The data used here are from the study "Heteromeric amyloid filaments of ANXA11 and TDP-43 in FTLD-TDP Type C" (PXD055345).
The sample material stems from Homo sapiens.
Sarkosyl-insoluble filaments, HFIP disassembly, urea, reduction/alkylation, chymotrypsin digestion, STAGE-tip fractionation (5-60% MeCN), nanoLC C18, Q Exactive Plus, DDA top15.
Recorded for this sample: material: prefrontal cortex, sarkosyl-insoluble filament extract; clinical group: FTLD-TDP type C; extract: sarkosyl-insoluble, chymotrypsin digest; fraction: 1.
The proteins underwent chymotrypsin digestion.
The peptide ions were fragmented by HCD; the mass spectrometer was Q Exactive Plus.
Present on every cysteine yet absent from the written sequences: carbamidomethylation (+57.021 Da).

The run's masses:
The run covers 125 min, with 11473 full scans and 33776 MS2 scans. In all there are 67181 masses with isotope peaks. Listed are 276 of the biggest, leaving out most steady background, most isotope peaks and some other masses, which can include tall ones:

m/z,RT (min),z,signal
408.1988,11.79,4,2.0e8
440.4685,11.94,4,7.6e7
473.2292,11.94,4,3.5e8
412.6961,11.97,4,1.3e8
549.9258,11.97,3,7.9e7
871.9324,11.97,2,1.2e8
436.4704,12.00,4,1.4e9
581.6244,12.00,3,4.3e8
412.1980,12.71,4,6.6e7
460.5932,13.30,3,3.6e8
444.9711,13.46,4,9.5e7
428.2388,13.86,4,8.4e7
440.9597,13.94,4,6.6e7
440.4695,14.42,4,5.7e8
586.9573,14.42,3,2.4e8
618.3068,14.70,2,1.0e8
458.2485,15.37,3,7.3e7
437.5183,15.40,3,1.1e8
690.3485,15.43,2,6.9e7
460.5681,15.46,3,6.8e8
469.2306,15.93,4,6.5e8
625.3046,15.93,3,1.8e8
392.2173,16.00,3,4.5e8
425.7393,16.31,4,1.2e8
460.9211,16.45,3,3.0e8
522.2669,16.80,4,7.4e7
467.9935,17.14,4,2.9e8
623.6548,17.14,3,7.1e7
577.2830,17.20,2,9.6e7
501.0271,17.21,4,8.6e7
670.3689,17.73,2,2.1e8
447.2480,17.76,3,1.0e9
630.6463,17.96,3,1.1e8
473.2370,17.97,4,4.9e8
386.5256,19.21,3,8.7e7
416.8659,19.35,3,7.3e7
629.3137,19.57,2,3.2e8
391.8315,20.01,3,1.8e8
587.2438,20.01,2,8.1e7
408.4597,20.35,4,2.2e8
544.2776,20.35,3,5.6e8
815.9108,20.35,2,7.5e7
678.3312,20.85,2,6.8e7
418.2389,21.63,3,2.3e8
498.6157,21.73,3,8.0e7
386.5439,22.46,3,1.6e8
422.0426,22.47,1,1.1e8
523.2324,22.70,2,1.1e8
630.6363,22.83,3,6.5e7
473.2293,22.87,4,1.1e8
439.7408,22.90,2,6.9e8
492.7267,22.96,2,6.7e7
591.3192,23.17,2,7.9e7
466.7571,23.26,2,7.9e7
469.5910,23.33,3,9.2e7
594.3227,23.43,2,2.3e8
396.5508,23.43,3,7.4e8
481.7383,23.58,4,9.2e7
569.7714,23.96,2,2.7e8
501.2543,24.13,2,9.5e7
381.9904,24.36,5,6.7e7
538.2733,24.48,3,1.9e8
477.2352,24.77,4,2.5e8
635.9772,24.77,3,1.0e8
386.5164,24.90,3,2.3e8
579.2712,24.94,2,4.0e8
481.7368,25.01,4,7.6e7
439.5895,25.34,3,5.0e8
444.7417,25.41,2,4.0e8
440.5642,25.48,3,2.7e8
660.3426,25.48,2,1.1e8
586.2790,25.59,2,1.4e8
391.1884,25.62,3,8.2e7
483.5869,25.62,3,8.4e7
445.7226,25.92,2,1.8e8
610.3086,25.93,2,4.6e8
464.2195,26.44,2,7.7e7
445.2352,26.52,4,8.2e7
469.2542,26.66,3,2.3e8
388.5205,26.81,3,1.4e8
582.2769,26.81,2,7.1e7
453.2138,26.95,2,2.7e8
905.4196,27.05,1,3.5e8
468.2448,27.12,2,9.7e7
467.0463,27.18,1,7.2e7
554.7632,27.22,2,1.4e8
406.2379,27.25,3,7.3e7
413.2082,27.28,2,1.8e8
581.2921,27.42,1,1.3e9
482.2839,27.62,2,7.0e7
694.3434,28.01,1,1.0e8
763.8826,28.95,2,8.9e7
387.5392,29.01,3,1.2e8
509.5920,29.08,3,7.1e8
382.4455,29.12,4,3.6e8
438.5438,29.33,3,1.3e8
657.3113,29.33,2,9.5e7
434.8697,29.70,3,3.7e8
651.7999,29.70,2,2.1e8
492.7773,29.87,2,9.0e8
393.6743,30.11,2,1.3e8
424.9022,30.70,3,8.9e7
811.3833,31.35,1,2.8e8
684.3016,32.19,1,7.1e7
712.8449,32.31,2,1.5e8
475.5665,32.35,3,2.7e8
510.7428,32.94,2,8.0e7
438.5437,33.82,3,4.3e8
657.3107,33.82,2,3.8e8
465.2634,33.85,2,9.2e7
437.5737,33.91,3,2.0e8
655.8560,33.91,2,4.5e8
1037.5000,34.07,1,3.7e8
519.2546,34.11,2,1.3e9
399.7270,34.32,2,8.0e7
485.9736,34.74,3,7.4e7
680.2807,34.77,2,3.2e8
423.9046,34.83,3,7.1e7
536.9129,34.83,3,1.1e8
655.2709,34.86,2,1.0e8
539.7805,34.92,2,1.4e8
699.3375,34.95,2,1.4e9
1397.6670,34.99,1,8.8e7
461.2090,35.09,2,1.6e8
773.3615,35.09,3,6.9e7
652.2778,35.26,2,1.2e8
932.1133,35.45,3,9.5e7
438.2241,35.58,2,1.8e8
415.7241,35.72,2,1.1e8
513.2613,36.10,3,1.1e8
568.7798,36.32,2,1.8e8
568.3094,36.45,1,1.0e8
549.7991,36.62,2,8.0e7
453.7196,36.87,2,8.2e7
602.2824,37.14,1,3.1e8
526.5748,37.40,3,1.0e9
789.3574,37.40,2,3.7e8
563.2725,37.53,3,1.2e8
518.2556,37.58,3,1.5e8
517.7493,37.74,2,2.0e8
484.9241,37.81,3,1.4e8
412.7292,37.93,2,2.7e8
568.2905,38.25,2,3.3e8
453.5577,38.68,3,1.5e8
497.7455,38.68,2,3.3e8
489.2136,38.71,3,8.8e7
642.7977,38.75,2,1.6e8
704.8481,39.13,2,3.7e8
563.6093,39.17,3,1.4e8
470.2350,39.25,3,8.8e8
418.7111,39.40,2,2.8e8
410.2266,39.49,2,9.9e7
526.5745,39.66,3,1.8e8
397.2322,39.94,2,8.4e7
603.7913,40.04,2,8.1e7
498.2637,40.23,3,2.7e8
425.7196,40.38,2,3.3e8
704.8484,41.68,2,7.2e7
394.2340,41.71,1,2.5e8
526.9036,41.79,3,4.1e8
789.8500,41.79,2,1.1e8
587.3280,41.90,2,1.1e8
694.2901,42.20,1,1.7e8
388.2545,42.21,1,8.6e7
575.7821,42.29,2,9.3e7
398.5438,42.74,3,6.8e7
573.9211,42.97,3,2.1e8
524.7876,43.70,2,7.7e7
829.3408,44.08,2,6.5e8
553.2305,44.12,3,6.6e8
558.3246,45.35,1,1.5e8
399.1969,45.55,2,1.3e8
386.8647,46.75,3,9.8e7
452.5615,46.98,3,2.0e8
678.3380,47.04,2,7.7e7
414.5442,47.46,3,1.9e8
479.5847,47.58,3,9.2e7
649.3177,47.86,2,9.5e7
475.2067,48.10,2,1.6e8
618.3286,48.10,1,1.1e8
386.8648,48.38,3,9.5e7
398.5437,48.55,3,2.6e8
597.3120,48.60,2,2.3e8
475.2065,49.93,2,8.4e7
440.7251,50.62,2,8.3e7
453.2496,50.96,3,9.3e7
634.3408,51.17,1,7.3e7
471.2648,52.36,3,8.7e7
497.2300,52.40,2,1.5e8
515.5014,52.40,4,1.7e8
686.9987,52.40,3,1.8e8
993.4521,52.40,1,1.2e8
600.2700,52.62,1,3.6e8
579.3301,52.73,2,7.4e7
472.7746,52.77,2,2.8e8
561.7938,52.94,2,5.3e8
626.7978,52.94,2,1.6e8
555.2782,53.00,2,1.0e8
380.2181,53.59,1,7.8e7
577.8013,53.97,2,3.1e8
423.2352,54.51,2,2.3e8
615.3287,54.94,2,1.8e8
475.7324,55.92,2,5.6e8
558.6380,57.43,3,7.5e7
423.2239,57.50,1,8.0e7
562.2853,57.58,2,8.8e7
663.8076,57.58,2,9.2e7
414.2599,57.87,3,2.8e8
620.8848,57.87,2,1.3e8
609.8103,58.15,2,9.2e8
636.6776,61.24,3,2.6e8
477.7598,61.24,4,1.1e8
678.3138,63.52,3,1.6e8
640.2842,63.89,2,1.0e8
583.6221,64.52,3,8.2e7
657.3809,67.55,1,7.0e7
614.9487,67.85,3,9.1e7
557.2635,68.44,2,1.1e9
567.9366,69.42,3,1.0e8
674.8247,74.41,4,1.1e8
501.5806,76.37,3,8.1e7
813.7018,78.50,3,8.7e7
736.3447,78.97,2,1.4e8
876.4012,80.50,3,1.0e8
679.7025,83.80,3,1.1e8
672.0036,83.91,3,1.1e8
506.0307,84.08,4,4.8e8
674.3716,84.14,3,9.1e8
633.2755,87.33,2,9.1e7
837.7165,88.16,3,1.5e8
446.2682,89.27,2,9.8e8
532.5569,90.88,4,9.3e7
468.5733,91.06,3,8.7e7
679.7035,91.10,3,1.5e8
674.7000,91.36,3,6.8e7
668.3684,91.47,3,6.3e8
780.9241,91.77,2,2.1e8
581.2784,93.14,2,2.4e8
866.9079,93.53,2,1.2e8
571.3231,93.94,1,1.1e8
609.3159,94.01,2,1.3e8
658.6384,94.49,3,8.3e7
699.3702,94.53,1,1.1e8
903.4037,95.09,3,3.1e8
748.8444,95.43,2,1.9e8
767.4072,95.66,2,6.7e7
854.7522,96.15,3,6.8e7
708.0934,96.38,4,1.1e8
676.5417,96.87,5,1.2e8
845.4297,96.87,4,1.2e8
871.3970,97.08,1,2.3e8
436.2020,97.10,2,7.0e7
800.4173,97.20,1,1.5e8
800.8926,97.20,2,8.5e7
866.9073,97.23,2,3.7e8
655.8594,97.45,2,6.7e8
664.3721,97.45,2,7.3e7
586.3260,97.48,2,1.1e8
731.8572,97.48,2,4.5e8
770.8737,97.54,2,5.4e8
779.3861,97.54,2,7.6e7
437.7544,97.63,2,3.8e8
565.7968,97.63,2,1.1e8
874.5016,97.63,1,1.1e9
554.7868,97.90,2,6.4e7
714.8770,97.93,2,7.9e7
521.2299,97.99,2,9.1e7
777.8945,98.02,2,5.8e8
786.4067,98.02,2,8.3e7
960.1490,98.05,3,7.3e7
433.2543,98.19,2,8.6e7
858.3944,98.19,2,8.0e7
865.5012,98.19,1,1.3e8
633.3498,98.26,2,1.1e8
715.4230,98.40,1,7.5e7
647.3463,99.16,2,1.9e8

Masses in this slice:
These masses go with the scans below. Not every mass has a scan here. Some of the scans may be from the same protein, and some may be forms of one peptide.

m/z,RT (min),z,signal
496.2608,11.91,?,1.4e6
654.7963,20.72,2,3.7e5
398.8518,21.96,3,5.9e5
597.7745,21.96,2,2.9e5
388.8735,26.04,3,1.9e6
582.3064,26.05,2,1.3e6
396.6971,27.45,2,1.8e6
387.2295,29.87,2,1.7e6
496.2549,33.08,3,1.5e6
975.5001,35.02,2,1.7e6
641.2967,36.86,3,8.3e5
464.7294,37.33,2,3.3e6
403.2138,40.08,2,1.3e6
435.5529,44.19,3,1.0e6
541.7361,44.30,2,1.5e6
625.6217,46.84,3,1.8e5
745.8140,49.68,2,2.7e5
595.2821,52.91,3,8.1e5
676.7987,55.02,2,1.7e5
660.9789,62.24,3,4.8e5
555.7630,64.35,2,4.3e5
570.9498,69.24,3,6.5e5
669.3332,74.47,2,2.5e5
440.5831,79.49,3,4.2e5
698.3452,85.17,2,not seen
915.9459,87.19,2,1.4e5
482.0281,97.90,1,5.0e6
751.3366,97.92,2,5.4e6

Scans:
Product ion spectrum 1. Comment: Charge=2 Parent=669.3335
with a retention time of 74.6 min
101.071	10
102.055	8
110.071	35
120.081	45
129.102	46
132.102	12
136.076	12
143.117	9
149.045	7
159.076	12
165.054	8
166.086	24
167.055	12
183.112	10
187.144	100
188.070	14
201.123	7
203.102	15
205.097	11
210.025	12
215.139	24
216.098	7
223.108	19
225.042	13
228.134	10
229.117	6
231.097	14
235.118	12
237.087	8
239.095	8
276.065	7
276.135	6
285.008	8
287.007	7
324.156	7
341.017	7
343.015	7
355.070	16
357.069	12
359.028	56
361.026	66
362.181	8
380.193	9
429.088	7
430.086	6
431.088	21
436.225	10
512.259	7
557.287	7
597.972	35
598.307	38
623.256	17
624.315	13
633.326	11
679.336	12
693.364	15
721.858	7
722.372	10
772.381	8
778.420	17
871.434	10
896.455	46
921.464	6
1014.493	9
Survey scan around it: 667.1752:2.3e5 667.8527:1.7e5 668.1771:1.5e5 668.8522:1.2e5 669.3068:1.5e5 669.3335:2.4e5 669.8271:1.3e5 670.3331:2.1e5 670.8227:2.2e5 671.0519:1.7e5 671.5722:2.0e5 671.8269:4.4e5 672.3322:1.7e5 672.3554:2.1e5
Fragment assignments:
166.086 → y(1)
223.108 → y(2)
324.156 → y(3)
231.097 → b(2)
772.381 → b(7)
205.097 → y(2)-H2O
203.102 → a(2)
101.071 → imm. Q
102.055 → imm. E
120.081 → imm. F
Putative peptide: TEGQKLDIETGF [90%]
From: Protein SGT1 homolog (SUGT1, Q9Y2Z0)

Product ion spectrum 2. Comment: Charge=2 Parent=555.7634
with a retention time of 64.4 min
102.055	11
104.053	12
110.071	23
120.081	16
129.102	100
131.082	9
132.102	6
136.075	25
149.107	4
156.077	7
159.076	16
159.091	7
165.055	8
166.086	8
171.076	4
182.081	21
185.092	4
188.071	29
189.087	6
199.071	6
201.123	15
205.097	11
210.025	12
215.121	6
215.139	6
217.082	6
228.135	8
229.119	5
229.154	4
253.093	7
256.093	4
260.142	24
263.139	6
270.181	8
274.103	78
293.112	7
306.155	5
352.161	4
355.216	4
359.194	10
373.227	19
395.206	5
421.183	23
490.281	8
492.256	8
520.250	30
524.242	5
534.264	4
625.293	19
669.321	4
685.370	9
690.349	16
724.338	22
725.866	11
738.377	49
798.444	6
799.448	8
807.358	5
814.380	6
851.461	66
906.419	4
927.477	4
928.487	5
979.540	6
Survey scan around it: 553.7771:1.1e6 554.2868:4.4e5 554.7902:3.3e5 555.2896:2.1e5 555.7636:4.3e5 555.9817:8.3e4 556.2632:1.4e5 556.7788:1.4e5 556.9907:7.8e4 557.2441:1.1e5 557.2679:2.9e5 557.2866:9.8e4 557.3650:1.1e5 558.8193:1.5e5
Fragment assignments:
205.097 → y(1)
724.338 → y(6)
159.076 → b(2)
274.103 → b(3)
807.358 → b(8)
906.419 → b(9)
256.093 → b(3)-H2O
131.082 → a(2)
110.071 → imm. H
159.091 → imm. W
Putative peptide: TGDIPAHDVW [85%] or none of these [15%]
From: Sphingomyelin phosphodiesterase (SMPD1, P17405)

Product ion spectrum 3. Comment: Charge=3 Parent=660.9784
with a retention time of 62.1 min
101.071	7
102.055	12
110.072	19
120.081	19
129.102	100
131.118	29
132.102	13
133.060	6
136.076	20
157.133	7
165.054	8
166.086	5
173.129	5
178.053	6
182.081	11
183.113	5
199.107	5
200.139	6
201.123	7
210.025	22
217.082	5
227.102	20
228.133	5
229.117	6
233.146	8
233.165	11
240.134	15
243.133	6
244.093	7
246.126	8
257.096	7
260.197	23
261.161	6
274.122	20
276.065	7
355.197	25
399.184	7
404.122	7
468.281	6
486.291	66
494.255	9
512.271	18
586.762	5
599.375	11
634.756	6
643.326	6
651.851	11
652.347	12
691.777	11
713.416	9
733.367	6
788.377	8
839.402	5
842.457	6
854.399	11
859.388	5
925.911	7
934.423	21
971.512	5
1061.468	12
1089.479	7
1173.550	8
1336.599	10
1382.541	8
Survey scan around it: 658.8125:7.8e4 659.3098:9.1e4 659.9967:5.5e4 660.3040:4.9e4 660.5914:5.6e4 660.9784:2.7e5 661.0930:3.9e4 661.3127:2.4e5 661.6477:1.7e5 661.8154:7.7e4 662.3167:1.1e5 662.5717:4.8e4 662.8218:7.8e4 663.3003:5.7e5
Fragment assignments:
132.102 → y(1)
260.197 → y(2)
486.291 → y(4)
599.375 → y(5)
713.416 → y(6)
842.457 → y(7)
971.512 → y(8)
1173.550 → y(10)
854.399 → y(14)++
934.423 → y(15)++
274.122 → b(2)
634.756 → b(10)++
1382.541 → b(11)
691.777 → b(11)++
468.281 → y(4)-H2O
788.377 → y(13)-NH3++
925.911 → y(15)-NH3++
246.126 → a(2)
355.197 → PEK internal
404.122 → CDQ internal
101.071 → imm. Q
102.055 → imm. E
136.076 → imm. Y
Putative peptide: LCDQKYSDEENLPEKL [99%]
From: Allograft inflammatory factor 1-like (AIF1L, Q9BQI0)

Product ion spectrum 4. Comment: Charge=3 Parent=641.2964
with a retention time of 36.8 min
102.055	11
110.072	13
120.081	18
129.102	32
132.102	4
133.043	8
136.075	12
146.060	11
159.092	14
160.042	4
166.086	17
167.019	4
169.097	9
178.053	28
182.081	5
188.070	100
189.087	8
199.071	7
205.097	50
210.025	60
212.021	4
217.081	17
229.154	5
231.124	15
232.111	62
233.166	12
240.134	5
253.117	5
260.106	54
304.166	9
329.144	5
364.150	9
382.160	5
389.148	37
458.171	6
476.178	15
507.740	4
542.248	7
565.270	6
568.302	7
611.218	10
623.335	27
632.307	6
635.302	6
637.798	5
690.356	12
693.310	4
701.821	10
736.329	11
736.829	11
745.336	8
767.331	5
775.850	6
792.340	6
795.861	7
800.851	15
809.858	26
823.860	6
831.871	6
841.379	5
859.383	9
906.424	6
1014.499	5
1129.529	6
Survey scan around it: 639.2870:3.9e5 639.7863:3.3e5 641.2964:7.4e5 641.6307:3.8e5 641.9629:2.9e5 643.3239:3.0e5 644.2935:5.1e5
Fragment assignments:
205.097 → y(1)
304.166 → y(2)
736.329 → y(6)
1014.499 → b(8)
1129.529 → b(9)
565.270 → b(9)++
701.821 → b(12)++
745.336 → b(13)++
809.858 → b(14)++
859.383 → b(15)++
693.310 → b(12)-NH3++
736.829 → b(13)-NH3++
800.851 → b(14)-H2O++
635.302 → prec-H2O+++
329.144 → QEA internal
102.055 → imm. E
133.043 → imm. C(cam)
159.092 → imm. W
Putative peptide: IKRCQEAQN[+0.9840]GSESEVW [85%] or none of these [15%]
From: Protein SGT1 homolog (SUGT1, Q9Y2Z0)

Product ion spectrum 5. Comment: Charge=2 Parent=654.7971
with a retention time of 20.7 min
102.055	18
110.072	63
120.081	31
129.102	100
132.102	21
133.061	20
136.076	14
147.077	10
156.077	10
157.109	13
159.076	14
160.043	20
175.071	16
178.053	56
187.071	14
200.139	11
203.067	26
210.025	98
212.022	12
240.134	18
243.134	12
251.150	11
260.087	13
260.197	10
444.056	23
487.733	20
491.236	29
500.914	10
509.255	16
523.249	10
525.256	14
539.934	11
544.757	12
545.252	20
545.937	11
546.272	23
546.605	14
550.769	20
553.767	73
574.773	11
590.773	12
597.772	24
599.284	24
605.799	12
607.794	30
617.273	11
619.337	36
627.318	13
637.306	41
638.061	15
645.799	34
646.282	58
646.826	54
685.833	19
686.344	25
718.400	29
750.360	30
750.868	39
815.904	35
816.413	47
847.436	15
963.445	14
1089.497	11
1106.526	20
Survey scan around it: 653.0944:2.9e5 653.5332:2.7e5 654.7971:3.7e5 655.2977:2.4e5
Fragment assignments:
133.061 → y(1)
491.236 → y(4)
619.337 → y(5)
718.400 → y(6)
525.256 → y(9)++
1106.526 → y(10)
553.767 → y(10)++
203.067 → b(2)
260.087 → b(3)
487.733 → b(9)++
523.249 → b(10)++
1089.497 → y(10)-NH3
544.757 → y(10)-H2O++
545.252 → y(10)-NH3++
175.071 → a(2)
646.282 → prec-NH3++
102.055 → imm. E
Putative peptide: SDGSDEVKRAMN [99%]
From: Protein SGT1 homolog (SUGT1, Q9Y2Z0)

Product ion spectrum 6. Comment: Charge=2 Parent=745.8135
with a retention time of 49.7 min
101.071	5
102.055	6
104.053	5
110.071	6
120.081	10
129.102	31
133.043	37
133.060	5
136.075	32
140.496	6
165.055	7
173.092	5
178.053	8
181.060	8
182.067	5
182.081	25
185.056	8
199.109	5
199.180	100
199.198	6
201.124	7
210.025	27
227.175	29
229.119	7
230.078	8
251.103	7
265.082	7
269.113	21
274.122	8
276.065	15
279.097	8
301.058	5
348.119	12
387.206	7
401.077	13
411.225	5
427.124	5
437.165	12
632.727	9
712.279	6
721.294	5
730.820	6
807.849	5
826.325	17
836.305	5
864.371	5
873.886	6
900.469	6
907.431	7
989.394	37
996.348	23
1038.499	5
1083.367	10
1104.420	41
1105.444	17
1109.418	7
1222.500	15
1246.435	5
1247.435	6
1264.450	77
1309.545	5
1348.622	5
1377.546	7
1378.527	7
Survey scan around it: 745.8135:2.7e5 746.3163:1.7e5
Fragment assignments:
182.081 → y(1)
269.113 → y(2)
826.325 → y(7)
989.394 → y(8)
1104.420 → y(9)
1264.450 → y(10)
632.727 → y(10)++
1377.546 → y(11)
227.175 → b(2)
387.206 → b(3)
1309.545 → b(11)
251.103 → y(2)-H2O
1246.435 → y(10)-H2O
1247.435 → y(10)-NH3
199.180 → a(2)
274.122 → LC internal
276.065 → CD internal
279.097 → DY internal
133.043 → imm. C(cam)
136.075 → imm. Y
Putative peptide: LLCDYNRDGDSY [99%]
From: F-actin-capping protein subunit beta (CAPZB, P47756)

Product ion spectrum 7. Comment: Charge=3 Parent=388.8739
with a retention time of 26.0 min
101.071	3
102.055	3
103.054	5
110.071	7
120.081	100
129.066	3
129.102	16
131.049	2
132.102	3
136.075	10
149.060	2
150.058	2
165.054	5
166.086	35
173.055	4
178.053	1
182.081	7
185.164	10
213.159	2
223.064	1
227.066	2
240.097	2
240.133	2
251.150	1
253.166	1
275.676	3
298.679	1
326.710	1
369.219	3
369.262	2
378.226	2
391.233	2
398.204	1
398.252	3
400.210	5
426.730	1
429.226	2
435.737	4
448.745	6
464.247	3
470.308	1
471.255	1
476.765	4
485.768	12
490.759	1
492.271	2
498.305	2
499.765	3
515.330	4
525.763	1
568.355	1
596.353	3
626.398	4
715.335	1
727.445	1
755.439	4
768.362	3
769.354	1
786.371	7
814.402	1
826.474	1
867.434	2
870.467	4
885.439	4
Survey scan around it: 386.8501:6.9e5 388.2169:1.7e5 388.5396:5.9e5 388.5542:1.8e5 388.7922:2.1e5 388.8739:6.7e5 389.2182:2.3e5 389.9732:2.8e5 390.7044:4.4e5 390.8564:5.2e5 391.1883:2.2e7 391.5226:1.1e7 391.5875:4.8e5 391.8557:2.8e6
Fragment assignments:
166.086 → y(1)
525.763 → y(9)++
213.159 → b(2)
369.262 → b(3)
498.305 → b(4)
626.398 → b(5)
755.439 → b(6)
378.226 → b(6)++
870.467 → b(7)
435.737 → b(7)++
464.247 → b(8)++
499.765 → b(9)++
369.219 → b(6)-H2O++
426.730 → b(7)-H2O++
490.759 → b(9)-H2O++
185.164 → a(2)
470.308 → a(4)
727.445 → a(6)
101.071 → GA-CO internal
129.066 → GA internal
173.055 → DG internal
102.055 → imm. E
120.081 → imm. F
Putative peptide: LVREKEDGAF as its M+1 isotope [99%]
From: Sorting nexin-17 (SNX17, Q15036)

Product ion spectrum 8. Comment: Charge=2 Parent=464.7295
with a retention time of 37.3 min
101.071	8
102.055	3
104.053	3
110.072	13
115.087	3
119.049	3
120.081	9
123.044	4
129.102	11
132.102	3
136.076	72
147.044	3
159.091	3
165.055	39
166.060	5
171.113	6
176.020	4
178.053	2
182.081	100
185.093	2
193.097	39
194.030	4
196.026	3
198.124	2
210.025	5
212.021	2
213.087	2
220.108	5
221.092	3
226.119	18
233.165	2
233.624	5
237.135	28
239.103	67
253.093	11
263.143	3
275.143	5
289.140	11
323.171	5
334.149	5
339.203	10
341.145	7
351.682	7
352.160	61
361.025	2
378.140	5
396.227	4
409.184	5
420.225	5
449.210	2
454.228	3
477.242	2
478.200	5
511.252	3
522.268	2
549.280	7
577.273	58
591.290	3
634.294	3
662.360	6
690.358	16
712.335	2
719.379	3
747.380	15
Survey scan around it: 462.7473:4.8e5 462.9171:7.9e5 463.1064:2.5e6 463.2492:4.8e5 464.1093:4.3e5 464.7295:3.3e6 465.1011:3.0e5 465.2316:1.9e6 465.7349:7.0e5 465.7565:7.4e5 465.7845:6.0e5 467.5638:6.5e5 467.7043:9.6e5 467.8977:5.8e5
Fragment assignments:
182.081 → y(1)
239.103 → y(2)
237.135 → b(2)
352.160 → b(3)
449.210 → b(4)
577.273 → b(5)
289.140 → b(5)++
690.358 → b(6)
747.380 → b(7)
221.092 → y(2)-H2O
334.149 → b(3)-H2O
549.280 → a(5)
662.360 → a(6)
719.379 → a(7)
171.113 → LG internal
185.093 → DP-CO internal
198.124 → PQ-CO internal
213.087 → DP internal
226.119 → PQ internal
253.093 → HD internal
339.203 → PQL internal
341.145 → DPQ internal
396.227 → PQLG internal
454.228 → DPQL internal
101.071 → imm. Q
110.072 → imm. H
136.076 → imm. Y
Putative peptide: VHDPQLGY [95%]
From: E3 ubiquitin-protein ligase parkin (PRKN, O60260)

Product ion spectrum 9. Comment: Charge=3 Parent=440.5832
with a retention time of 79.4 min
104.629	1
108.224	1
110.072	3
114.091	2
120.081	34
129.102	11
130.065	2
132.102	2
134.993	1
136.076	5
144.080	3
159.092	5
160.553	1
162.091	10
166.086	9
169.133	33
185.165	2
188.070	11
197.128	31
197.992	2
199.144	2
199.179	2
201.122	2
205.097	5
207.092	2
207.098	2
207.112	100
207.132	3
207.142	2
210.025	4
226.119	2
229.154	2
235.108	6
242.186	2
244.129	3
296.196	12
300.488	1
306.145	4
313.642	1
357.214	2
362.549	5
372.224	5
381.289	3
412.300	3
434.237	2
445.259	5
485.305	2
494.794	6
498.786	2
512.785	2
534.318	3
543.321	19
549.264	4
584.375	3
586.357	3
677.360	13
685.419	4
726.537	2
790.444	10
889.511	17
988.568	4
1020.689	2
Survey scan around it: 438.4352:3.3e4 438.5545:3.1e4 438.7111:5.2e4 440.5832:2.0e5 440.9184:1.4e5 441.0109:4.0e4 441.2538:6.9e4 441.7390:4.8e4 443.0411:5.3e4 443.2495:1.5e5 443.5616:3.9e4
Fragment assignments:
205.097 → y(1)
306.145 → y(2)
434.237 → y(3)
549.264 → y(4)
677.360 → y(5)
790.444 → y(6)
889.511 → y(7)
445.259 → y(7)++
988.568 → y(8)
494.794 → y(8)++
543.321 → y(9)++
362.549 → y(9)+++
235.108 → b(2)
534.318 → y(9)-H2O++
207.112 → a(2)
169.133 → PV-CO internal
197.128 → PV internal
199.144 → VV internal
242.186 → IK internal
244.129 → KN[+0.9840] internal
296.196 → PVV internal
357.214 → IKN[+0.9840] internal
372.224 → KN[+0.9840]K internal
485.305 → IKN[+0.9840]K internal
120.081 → imm. F
159.092 → imm. W
Putative peptide: SFPVVIKN[+0.9840]KTW [99%]
From: Malate dehydrogenase, cytoplasmic (MDH1, P40925)

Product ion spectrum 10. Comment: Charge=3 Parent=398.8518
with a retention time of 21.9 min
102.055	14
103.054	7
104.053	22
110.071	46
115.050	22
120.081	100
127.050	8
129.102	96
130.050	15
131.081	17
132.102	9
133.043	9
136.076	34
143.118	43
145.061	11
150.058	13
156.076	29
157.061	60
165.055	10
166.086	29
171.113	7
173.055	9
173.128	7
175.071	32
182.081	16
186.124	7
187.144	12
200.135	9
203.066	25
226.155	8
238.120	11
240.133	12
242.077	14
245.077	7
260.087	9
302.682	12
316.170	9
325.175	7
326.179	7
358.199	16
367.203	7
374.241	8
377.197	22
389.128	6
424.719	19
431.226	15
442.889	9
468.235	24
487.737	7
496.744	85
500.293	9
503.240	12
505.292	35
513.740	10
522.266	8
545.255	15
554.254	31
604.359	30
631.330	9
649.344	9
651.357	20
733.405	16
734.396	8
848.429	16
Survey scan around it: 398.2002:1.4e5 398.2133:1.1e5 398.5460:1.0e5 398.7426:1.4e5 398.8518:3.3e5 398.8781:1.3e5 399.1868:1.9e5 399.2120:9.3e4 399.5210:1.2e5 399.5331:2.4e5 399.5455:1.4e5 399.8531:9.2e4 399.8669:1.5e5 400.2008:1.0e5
Relative to scan 5, the neutral mass is about 114.05 Da lighter. Shared peaks include that scan's b(2), b(3) and b(9)++. Shifted by that mass, divided by the ion's charge: scan 5's y(4) to 377.197 (y(3) here), y(5) to 505.292 (y(4) here), y(6) to 604.359 (y(5) here), y(9)++ to 468.235 (y(8)++ here), y(10)++ to 496.744 (y(9)++ here).
Fragment assignments:
150.058 → y(1)
377.197 → y(3)
505.292 → y(4)
604.359 → y(5)
302.682 → y(5)++
733.405 → y(6)
367.203 → y(6)++
848.429 → y(7)
424.719 → y(7)++
468.235 → y(8)++
496.744 → y(9)++
554.254 → y(10)++
203.066 → b(2)
260.087 → b(3)
487.737 → b(9)++
358.199 → y(6)-H2O++
545.255 → y(10)-H2O++
242.077 → b(3)-H2O
175.071 → a(2)
389.128 → GSDE internal
102.055 → imm. E
104.053 → imm. M
Putative peptide: SDGSDEVKRAM [99%]
From: Protein SGT1 homolog (SUGT1, Q9Y2Z0)

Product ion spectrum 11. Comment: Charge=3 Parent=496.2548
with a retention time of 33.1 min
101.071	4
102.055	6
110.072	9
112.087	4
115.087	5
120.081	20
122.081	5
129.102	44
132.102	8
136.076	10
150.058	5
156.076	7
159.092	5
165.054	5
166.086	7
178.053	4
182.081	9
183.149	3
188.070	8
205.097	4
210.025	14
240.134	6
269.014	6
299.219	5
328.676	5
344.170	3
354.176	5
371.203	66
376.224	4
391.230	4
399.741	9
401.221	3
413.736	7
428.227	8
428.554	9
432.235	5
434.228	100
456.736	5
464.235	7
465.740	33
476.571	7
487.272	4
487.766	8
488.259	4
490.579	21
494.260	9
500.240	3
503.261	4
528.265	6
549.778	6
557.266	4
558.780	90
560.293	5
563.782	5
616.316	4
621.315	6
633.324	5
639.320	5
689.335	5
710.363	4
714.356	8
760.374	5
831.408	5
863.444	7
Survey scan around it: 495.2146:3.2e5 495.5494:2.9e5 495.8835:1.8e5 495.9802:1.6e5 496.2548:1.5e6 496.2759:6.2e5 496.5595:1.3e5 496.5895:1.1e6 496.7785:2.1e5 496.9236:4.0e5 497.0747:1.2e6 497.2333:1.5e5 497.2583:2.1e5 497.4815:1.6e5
Fragment assignments:
205.097 → y(1)
432.235 → y(3)
560.293 → y(4)
689.335 → y(5)
760.374 → y(6)
831.408 → y(7)
494.260 → y(8)++
558.780 → y(9)++
371.203 → b(3)
500.240 → b(4)
328.676 → b(5)++
464.235 → b(8)++
528.265 → b(9)++
563.782 → b(10)++
344.170 → y(2)-NH3
549.778 → y(9)-H2O++
120.081 → b(2)-NH3++
354.176 → b(3)-NH3
639.320 → b(5)-NH3
710.363 → b(6)-NH3
633.324 → b(11)-NH3++
490.579 → prec-NH3+++
428.227 → ERAA internal
101.071 → imm. Q
102.055 → imm. E
112.087 → imm. R-NH3
159.092 → imm. W
Putative peptide: RVDERAAEQARW [99%]
From: E3 ubiquitin-protein ligase parkin (PRKN, O60260)

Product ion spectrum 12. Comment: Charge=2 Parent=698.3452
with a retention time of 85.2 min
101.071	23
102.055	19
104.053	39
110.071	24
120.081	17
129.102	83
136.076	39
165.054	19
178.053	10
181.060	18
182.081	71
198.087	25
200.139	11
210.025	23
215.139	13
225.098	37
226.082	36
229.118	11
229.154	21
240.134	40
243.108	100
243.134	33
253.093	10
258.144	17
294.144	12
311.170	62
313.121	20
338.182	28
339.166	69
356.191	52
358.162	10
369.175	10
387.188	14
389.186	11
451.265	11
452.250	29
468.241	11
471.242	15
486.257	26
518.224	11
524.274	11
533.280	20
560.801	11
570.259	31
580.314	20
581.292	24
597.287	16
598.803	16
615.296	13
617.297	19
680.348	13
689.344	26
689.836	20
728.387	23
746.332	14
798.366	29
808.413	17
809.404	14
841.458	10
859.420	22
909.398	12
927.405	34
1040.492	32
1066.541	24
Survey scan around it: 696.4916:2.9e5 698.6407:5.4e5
Fragment assignments:
182.081 → y(1)
313.121 → y(2)
570.259 → y(4)
798.366 → y(6)
927.405 → y(7)
1040.492 → y(8)
243.108 → b(2)
356.191 → b(3)
909.398 → y(7)-H2O
225.098 → b(2)-H2O
226.082 → b(2)-NH3
338.182 → b(3)-H2O
339.166 → b(3)-NH3
451.265 → b(4)-H2O
452.250 → b(4)-NH3
580.314 → b(5)-H2O
581.292 → b(5)-NH3
808.413 → b(7)-H2O
809.404 → b(7)-NH3
1066.541 → b(9)-NH3
533.280 → b(9)-H2O++
598.803 → b(10)-H2O++
101.071 → a(1)
689.344 → prec-H2O++
689.836 → prec-NH3++
215.139 → LE-CO internal
229.118 → EV internal
240.134 → EK-H2O internal
243.134 → LE internal
258.144 → EK internal
358.162 → EVE internal
369.175 → EKE-H2O internal
387.188 → EKE internal
389.186 → KEM internal
471.242 → LEVE internal
486.257 → EVEK internal
518.224 → EKEM internal
102.055 → imm. E
104.053 → imm. M
136.076 → imm. Y
Putative peptide: QNILEVEKEMY [99%]
From: Glycolipid transfer protein (GLTP, Q9NZD2)

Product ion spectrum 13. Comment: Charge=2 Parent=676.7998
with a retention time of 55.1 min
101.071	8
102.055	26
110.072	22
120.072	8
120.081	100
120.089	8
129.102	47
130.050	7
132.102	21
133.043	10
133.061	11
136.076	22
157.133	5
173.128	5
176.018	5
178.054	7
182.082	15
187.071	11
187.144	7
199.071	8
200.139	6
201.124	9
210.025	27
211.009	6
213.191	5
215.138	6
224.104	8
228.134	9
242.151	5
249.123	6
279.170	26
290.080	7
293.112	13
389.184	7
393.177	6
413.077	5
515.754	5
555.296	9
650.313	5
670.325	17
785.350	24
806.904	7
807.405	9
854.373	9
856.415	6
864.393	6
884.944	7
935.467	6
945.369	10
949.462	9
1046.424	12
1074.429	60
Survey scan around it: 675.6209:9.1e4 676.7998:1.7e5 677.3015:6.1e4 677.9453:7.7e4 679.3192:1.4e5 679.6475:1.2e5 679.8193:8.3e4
Fragment assignments:
132.102 → y(1)
279.170 → y(2)
555.296 → b(5)
670.325 → b(6)
785.350 → b(7)
393.177 → b(7)++
945.369 → b(8)
1074.429 → b(9)
1046.424 → a(9)
101.071 → imm. Q
102.055 → imm. E
120.081 → imm. F
133.043 → imm. C(cam)
Putative peptide: RQQAADDCEFL [95%]
From: Huntingtin-interacting protein 1 (HIP1, O00291)

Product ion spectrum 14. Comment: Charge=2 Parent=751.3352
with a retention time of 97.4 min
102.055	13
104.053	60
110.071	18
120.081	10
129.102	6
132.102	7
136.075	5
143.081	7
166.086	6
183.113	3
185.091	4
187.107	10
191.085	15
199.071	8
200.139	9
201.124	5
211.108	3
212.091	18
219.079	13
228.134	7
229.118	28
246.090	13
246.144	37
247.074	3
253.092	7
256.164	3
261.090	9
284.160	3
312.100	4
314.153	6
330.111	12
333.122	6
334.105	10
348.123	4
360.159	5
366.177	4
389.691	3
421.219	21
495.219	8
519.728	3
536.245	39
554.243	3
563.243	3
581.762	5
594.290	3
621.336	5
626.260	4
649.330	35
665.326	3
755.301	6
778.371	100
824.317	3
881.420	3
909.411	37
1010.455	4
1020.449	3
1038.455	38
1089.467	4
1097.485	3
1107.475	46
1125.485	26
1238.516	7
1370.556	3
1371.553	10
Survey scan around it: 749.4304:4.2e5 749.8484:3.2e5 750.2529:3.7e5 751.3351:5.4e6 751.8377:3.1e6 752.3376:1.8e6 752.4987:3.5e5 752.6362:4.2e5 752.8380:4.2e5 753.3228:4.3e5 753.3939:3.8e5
Fragment assignments:
132.102 → y(1)
246.144 → y(2)
185.091 → b(2)
284.160 → b(3)
421.219 → b(4)
536.245 → b(5)
649.330 → b(6)
778.371 → b(7)
389.691 → b(7)++
909.411 → b(8)
1038.455 → b(9)
519.728 → b(9)++
1125.485 → b(10)
563.243 → b(10)++
1370.556 → b(12)
228.134 → y(2)-H2O
229.118 → y(2)-NH3
360.159 → y(3)-NH3
1020.449 → b(9)-H2O
1107.475 → b(10)-H2O
554.243 → b(10)-H2O++
1238.516 → b(11)-H2O
256.164 → a(3)
621.336 → a(6)
881.420 → a(8)
1010.455 → a(9)
1097.485 → a(10)
191.085 → SM-CO internal
219.079 → SM internal
246.090 → MN internal
253.092 → HD internal
261.090 → EM internal
330.111 → MES-H2O internal
333.122 → SMN internal
348.123 → MES internal
366.177 → HDL internal
495.219 → HDLE internal
102.055 → imm. E
104.053 → imm. M
110.071 → imm. H
Putative peptide: [+42.0106]-AAVHDLEMESMNL [99%]
From: Rhomboid-related protein 2 (RHBDL2, Q9NX52)

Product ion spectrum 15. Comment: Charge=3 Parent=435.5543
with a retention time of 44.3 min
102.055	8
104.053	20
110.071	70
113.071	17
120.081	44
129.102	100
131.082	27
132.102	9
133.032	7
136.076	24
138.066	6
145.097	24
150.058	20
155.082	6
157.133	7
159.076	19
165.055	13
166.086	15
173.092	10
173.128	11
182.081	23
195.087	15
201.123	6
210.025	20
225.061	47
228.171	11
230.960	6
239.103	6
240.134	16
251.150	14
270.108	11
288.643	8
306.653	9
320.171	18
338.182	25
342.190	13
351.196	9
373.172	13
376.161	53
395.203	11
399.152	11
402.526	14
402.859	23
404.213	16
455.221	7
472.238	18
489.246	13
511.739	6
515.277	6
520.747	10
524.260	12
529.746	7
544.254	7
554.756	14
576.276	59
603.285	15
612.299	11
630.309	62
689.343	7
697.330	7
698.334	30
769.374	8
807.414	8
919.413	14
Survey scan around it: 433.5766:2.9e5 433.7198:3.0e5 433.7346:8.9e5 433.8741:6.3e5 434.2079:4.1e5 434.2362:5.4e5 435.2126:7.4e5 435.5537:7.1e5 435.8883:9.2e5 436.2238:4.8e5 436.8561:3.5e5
Fragment assignments:
182.081 → y(1)
239.103 → y(2)
376.161 → y(3)
489.246 → y(4)
576.276 → y(5)
288.643 → y(5)++
919.413 → y(8)
524.260 → y(9)++
159.076 → b(2)
515.277 → b(5)
630.309 → b(6)
240.134 → b(3)-H2O
612.299 → b(6)-H2O
306.653 → b(6)-H2O++
131.082 → a(2)
320.171 → SLH-H2O internal
338.182 → SLH internal
373.172 → KED internal
395.203 → SLHG internal
472.238 → VKED internal
102.055 → imm. E
110.071 → imm. H
136.076 → imm. Y
Putative peptide: GTVKEDVSLHGY [99%]
From: Twinfilin-1 (TWF1, Q12792)

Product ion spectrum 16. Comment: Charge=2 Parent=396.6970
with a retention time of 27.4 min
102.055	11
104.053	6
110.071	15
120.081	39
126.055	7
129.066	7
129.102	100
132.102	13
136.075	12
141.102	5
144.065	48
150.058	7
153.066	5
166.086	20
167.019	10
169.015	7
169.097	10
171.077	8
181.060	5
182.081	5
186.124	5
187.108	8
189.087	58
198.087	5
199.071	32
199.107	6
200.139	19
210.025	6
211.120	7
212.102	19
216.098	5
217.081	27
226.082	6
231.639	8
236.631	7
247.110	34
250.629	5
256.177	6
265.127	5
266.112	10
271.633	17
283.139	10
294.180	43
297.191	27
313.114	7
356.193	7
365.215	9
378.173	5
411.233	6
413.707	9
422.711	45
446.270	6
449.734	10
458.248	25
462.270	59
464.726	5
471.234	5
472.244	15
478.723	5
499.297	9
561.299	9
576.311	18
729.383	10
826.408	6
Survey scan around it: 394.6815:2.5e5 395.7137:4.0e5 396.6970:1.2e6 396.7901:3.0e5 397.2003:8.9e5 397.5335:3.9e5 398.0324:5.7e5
Fragment assignments:
166.086 → y(1)
294.180 → y(2)
365.215 → y(3)
462.270 → y(4)
231.639 → y(4)++
576.311 → y(5)
217.081 → b(2)
199.071 → b(2)-H2O
313.114 → b(3)-H2O
189.087 → a(2)
283.139 → NPA internal
297.191 → PAK internal
411.233 → NPAK internal
120.081 → imm. F
Putative peptide: DTNPAKF [95%]
From: Glycolipid transfer protein (GLTP, Q9NZD2)

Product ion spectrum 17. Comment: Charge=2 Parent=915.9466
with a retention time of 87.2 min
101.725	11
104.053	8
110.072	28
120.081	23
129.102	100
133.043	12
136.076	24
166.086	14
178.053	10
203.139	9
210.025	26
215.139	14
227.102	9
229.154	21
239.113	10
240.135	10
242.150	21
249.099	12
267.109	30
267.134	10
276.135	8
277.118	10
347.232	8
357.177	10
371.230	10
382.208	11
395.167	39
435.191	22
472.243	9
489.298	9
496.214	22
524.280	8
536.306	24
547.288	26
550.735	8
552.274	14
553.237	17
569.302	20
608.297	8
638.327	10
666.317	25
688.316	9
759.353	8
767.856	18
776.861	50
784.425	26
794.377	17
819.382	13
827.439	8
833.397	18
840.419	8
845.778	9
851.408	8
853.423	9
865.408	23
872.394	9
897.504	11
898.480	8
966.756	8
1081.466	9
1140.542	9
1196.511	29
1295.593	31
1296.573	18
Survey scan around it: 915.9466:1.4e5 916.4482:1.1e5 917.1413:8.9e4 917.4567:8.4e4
Fragment assignments:
166.086 → y(1)
536.306 → y(4)
267.109 → b(2)
395.167 → b(3)
496.214 → b(4)
553.237 → b(5)
666.317 → b(6)
794.377 → b(7)
865.408 → b(8)
1196.511 → b(11)
1295.593 → b(12)
776.861 → b(14)++
833.397 → b(15)++
249.099 → b(2)-H2O
767.856 → b(14)-H2O++
239.113 → a(2)
638.327 → a(6)
371.230 → KEI internal
110.072 → imm. H
120.081 → imm. F
Putative peptide: [+42.0106]-SHQTGIQASEDVKEIF [99%]
From: Twinfilin-1 (TWF1, Q12792)

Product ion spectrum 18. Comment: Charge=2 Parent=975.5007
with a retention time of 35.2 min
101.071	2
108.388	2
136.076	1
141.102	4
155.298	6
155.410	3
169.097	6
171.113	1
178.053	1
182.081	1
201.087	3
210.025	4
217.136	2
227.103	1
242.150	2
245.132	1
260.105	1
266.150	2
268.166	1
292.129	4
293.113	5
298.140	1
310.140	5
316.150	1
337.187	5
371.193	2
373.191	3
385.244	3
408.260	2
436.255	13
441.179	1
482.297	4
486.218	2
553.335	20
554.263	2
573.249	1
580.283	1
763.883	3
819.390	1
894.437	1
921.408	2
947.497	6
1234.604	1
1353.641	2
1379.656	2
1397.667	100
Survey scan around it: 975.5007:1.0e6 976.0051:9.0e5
Fragment assignments: none
Putative peptide: not identified

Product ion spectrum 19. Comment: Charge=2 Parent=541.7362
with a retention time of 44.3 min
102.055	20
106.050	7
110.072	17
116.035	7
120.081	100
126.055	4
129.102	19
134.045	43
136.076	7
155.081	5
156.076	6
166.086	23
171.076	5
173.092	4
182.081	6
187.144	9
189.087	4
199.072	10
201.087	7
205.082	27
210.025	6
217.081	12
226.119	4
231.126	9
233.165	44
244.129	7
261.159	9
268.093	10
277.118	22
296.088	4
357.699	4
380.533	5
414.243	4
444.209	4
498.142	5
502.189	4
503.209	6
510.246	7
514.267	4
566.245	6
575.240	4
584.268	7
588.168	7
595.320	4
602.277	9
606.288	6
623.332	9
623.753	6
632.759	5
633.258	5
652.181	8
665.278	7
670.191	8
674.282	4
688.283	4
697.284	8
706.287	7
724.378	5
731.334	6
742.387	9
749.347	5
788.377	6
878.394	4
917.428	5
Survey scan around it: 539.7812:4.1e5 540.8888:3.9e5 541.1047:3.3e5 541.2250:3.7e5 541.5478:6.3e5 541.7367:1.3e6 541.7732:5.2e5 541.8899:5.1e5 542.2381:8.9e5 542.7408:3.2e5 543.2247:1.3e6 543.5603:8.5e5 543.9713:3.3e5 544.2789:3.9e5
Fragment assignments: none
Putative peptide: unidentified

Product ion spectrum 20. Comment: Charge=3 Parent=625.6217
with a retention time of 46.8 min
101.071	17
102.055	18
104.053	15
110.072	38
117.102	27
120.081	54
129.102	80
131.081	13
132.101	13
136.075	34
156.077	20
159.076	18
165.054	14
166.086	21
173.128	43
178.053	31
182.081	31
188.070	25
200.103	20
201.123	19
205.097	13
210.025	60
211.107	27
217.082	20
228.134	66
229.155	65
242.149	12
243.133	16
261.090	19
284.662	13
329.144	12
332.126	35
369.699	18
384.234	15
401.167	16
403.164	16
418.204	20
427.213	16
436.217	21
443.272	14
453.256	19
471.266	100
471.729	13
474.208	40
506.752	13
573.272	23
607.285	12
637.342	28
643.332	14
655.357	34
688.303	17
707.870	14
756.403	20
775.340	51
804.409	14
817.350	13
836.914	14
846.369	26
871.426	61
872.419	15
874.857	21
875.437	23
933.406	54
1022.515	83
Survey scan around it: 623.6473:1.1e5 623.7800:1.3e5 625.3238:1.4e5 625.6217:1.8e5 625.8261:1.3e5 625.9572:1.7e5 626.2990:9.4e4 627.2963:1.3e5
Fragment assignments:
166.086 → y(1)
474.208 → y(4)
573.272 → y(5)
688.303 → y(6)
775.340 → y(7)
846.369 → y(8)
933.406 → y(9)
384.234 → b(4)
471.266 → b(5)
284.662 → b(6)++
655.357 → b(7)
756.403 → b(8)
871.426 → b(9)
436.217 → b(9)++
471.729 → b(10)++
453.256 → b(5)-H2O
637.342 → b(7)-H2O
369.699 → b(8)-H2O++
427.213 → b(9)-H2O++
443.272 → a(5)
228.134 → GIG internal
329.144 → GSPS internal
401.167 → PSTD internal
110.072 → imm. H
120.081 → imm. F
Putative peptide: RGIGSPSTDASASDVHGNF [90%]
From: Sorting nexin-17 (SNX17, Q15036)

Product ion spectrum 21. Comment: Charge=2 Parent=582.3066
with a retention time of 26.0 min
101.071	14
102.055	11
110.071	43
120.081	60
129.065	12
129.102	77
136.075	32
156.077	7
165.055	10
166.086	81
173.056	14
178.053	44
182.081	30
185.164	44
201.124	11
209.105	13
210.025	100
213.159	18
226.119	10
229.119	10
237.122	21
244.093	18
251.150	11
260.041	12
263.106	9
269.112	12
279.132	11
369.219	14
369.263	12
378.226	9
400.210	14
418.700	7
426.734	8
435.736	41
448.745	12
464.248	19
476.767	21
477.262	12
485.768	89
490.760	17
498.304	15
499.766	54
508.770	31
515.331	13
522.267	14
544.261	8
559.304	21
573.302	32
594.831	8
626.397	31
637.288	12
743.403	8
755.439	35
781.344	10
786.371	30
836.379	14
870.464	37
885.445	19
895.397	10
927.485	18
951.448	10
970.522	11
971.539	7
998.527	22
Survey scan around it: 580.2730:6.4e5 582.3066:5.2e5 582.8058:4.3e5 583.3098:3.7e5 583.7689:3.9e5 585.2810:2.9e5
Fragment assignments:
166.086 → y(1)
237.122 → y(2)
951.448 → y(8)
213.159 → b(2)
369.263 → b(3)
498.304 → b(4)
626.397 → b(5)
755.439 → b(6)
378.226 → b(6)++
870.464 → b(7)
435.736 → b(7)++
927.485 → b(8)
464.248 → b(8)++
998.527 → b(9)
499.766 → b(9)++
369.219 → b(6)-H2O++
426.734 → b(7)-H2O++
490.760 → b(9)-H2O++
185.164 → a(2)
573.302 → prec-H2O++
101.071 → GA-CO internal
129.065 → GA internal
173.056 → DG internal
244.093 → DGA internal
102.055 → imm. E
120.081 → imm. F
Putative peptide: LVREKEDGAF [99%]
From: Sorting nexin-17 (SNX17, Q15036)

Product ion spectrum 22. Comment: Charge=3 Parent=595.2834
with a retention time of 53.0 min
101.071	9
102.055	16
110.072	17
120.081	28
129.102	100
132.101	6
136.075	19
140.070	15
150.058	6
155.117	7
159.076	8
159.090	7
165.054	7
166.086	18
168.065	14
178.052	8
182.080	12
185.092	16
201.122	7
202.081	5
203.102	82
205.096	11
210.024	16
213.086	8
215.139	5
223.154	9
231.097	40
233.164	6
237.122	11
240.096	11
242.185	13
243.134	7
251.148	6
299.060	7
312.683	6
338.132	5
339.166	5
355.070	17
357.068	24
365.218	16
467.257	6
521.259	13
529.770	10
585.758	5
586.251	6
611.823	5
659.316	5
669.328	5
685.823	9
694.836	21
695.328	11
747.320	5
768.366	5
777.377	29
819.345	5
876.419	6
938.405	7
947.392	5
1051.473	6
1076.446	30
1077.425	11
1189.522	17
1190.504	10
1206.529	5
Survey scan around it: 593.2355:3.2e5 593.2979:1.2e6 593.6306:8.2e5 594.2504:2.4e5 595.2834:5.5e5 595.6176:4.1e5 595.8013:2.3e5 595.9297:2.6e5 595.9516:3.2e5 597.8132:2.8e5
Fragment assignments:
166.086 → y(1)
237.122 → y(2)
365.218 → y(3)
611.823 → y(11)++
669.328 → y(12)++
777.377 → y(14)++
231.097 → b(2)
819.345 → b(7)
768.366 → y(14)-H2O++
213.086 → b(2)-H2O
203.102 → a(2)
102.055 → imm. E
120.081 → imm. F
Putative peptide: TESEDRTASAEEIKAF [90%]
From: Phospholipase A-2-activating protein (PLAA, Q9Y263)

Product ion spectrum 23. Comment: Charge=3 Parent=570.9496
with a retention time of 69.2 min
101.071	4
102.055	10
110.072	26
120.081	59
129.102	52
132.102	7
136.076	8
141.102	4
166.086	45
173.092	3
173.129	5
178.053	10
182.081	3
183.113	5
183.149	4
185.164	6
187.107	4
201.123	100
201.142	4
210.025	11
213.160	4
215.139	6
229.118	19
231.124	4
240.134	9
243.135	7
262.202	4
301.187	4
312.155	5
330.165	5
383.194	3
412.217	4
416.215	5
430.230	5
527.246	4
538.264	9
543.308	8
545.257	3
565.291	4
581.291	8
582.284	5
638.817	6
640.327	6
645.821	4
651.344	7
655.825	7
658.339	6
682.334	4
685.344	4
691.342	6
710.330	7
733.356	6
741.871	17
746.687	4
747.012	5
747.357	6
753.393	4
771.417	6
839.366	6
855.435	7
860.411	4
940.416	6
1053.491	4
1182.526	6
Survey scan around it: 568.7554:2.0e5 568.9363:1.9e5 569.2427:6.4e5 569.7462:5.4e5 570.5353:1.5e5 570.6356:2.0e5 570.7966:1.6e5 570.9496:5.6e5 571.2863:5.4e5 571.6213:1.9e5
Fragment assignments:
166.086 → y(1)
581.291 → y(5)
710.330 → y(6)
839.366 → y(7)
940.416 → y(8)
1053.491 → y(9)
655.825 → y(11)++
691.342 → y(12)++
741.871 → y(13)++
229.118 → b(2)
330.165 → b(3)
658.339 → b(6)
771.417 → b(7)
682.334 → y(12)-H2O++
733.356 → y(13)-NH3++
312.155 → b(3)-H2O
383.194 → b(4)-H2O
640.327 → b(6)-H2O
855.435 → b(8)-NH3
685.344 → b(12)-H2O++
201.123 → a(2)
173.092 → TA internal
215.139 → LT internal
243.135 → EL internal
301.187 → TAK internal
416.215 → KESA internal
430.230 → TAKE internal
102.055 → imm. E
120.081 → imm. F
Putative peptide: DLTAKELTEEKESAF [99%]
From: Malate dehydrogenase, cytoplasmic (MDH1, P40925)

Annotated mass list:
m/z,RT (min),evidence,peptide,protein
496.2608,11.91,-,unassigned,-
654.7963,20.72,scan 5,SDGSDEVKRAMN,SUGT1
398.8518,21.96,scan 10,SDGSDEVKRAM,SUGT1
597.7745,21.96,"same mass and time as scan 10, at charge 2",SDGSDEVKRAM,SUGT1
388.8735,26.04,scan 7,LVREKEDGAF as its M+1 isotope,SNX17
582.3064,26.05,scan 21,LVREKEDGAF,SNX17
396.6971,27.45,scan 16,DTNPAKF,GLTP
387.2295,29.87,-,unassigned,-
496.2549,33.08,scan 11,RVDERAAEQARW,PRKN
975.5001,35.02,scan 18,unassigned,-
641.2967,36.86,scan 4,IKRCQEAQN[+0.9840]GSESEVW,SUGT1
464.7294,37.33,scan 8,VHDPQLGY,PRKN
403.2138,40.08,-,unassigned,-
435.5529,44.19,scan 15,GTVKEDVSLHGY,TWF1
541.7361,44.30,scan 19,unassigned,-
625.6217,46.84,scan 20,RGIGSPSTDASASDVHGNF,SNX17
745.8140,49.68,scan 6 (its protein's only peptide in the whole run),LLCDYNRDGDSY,CAPZB (rests on one peptide)
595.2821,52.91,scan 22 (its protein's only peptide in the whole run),TESEDRTASAEEIKAF,PLAA (rests on one peptide)
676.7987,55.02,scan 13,RQQAADDCEFL,HIP1
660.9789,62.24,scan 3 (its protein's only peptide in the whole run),LCDQKYSDEENLPEKL,AIF1L (rests on one peptide)
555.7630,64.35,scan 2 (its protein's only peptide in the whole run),TGDIPAHDVW,SMPD1 (rests on one peptide)
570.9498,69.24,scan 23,DLTAKELTEEKESAF,MDH1
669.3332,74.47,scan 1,TEGQKLDIETGF,SUGT1
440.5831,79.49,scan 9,SFPVVIKN[+0.9840]KTW,MDH1
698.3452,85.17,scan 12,QNILEVEKEMY,GLTP
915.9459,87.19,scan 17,[+42.0106]-SHQTGIQASEDVKEIF,TWF1
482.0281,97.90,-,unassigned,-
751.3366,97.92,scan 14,[+42.0106]-AAVHDLEMESMNL,RHBDL2

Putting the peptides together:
- Scans 1, 4, 5 and 10: 4 peptides of Protein SGT1 homolog (SUGT1, Q9Y2Z0). These scans cover residues 103-114, 151-166 and 318-329 of its 365 residues.
- Scans 7, 20 and 21: 2 peptides of Sorting nexin-17 (SNX17, Q15036). These scans cover residues 164-173 and 442-460 of its 470 residues.
- Scans 8 and 11: 2 peptides of E3 ubiquitin-protein ligase parkin (PRKN, O60260). These scans cover residues 278-285 and 392-403 of its 465 residues.
- Scans 9 and 23: 2 peptides of Malate dehydrogenase, cytoplasmic (MDH1, P40925). These scans cover residues 287-297 and 314-328 of its 334 residues.
- Scans 12 and 16: 2 peptides of Glycolipid transfer protein (GLTP, Q9NZD2). These scans cover residues 61-67 and 71-81 of its 209 residues.
- Scans 15 and 17: 2 peptides of Twinfilin-1 (TWF1, Q12792). These scans cover residues 2-17 and 123-134 of its 350 residues.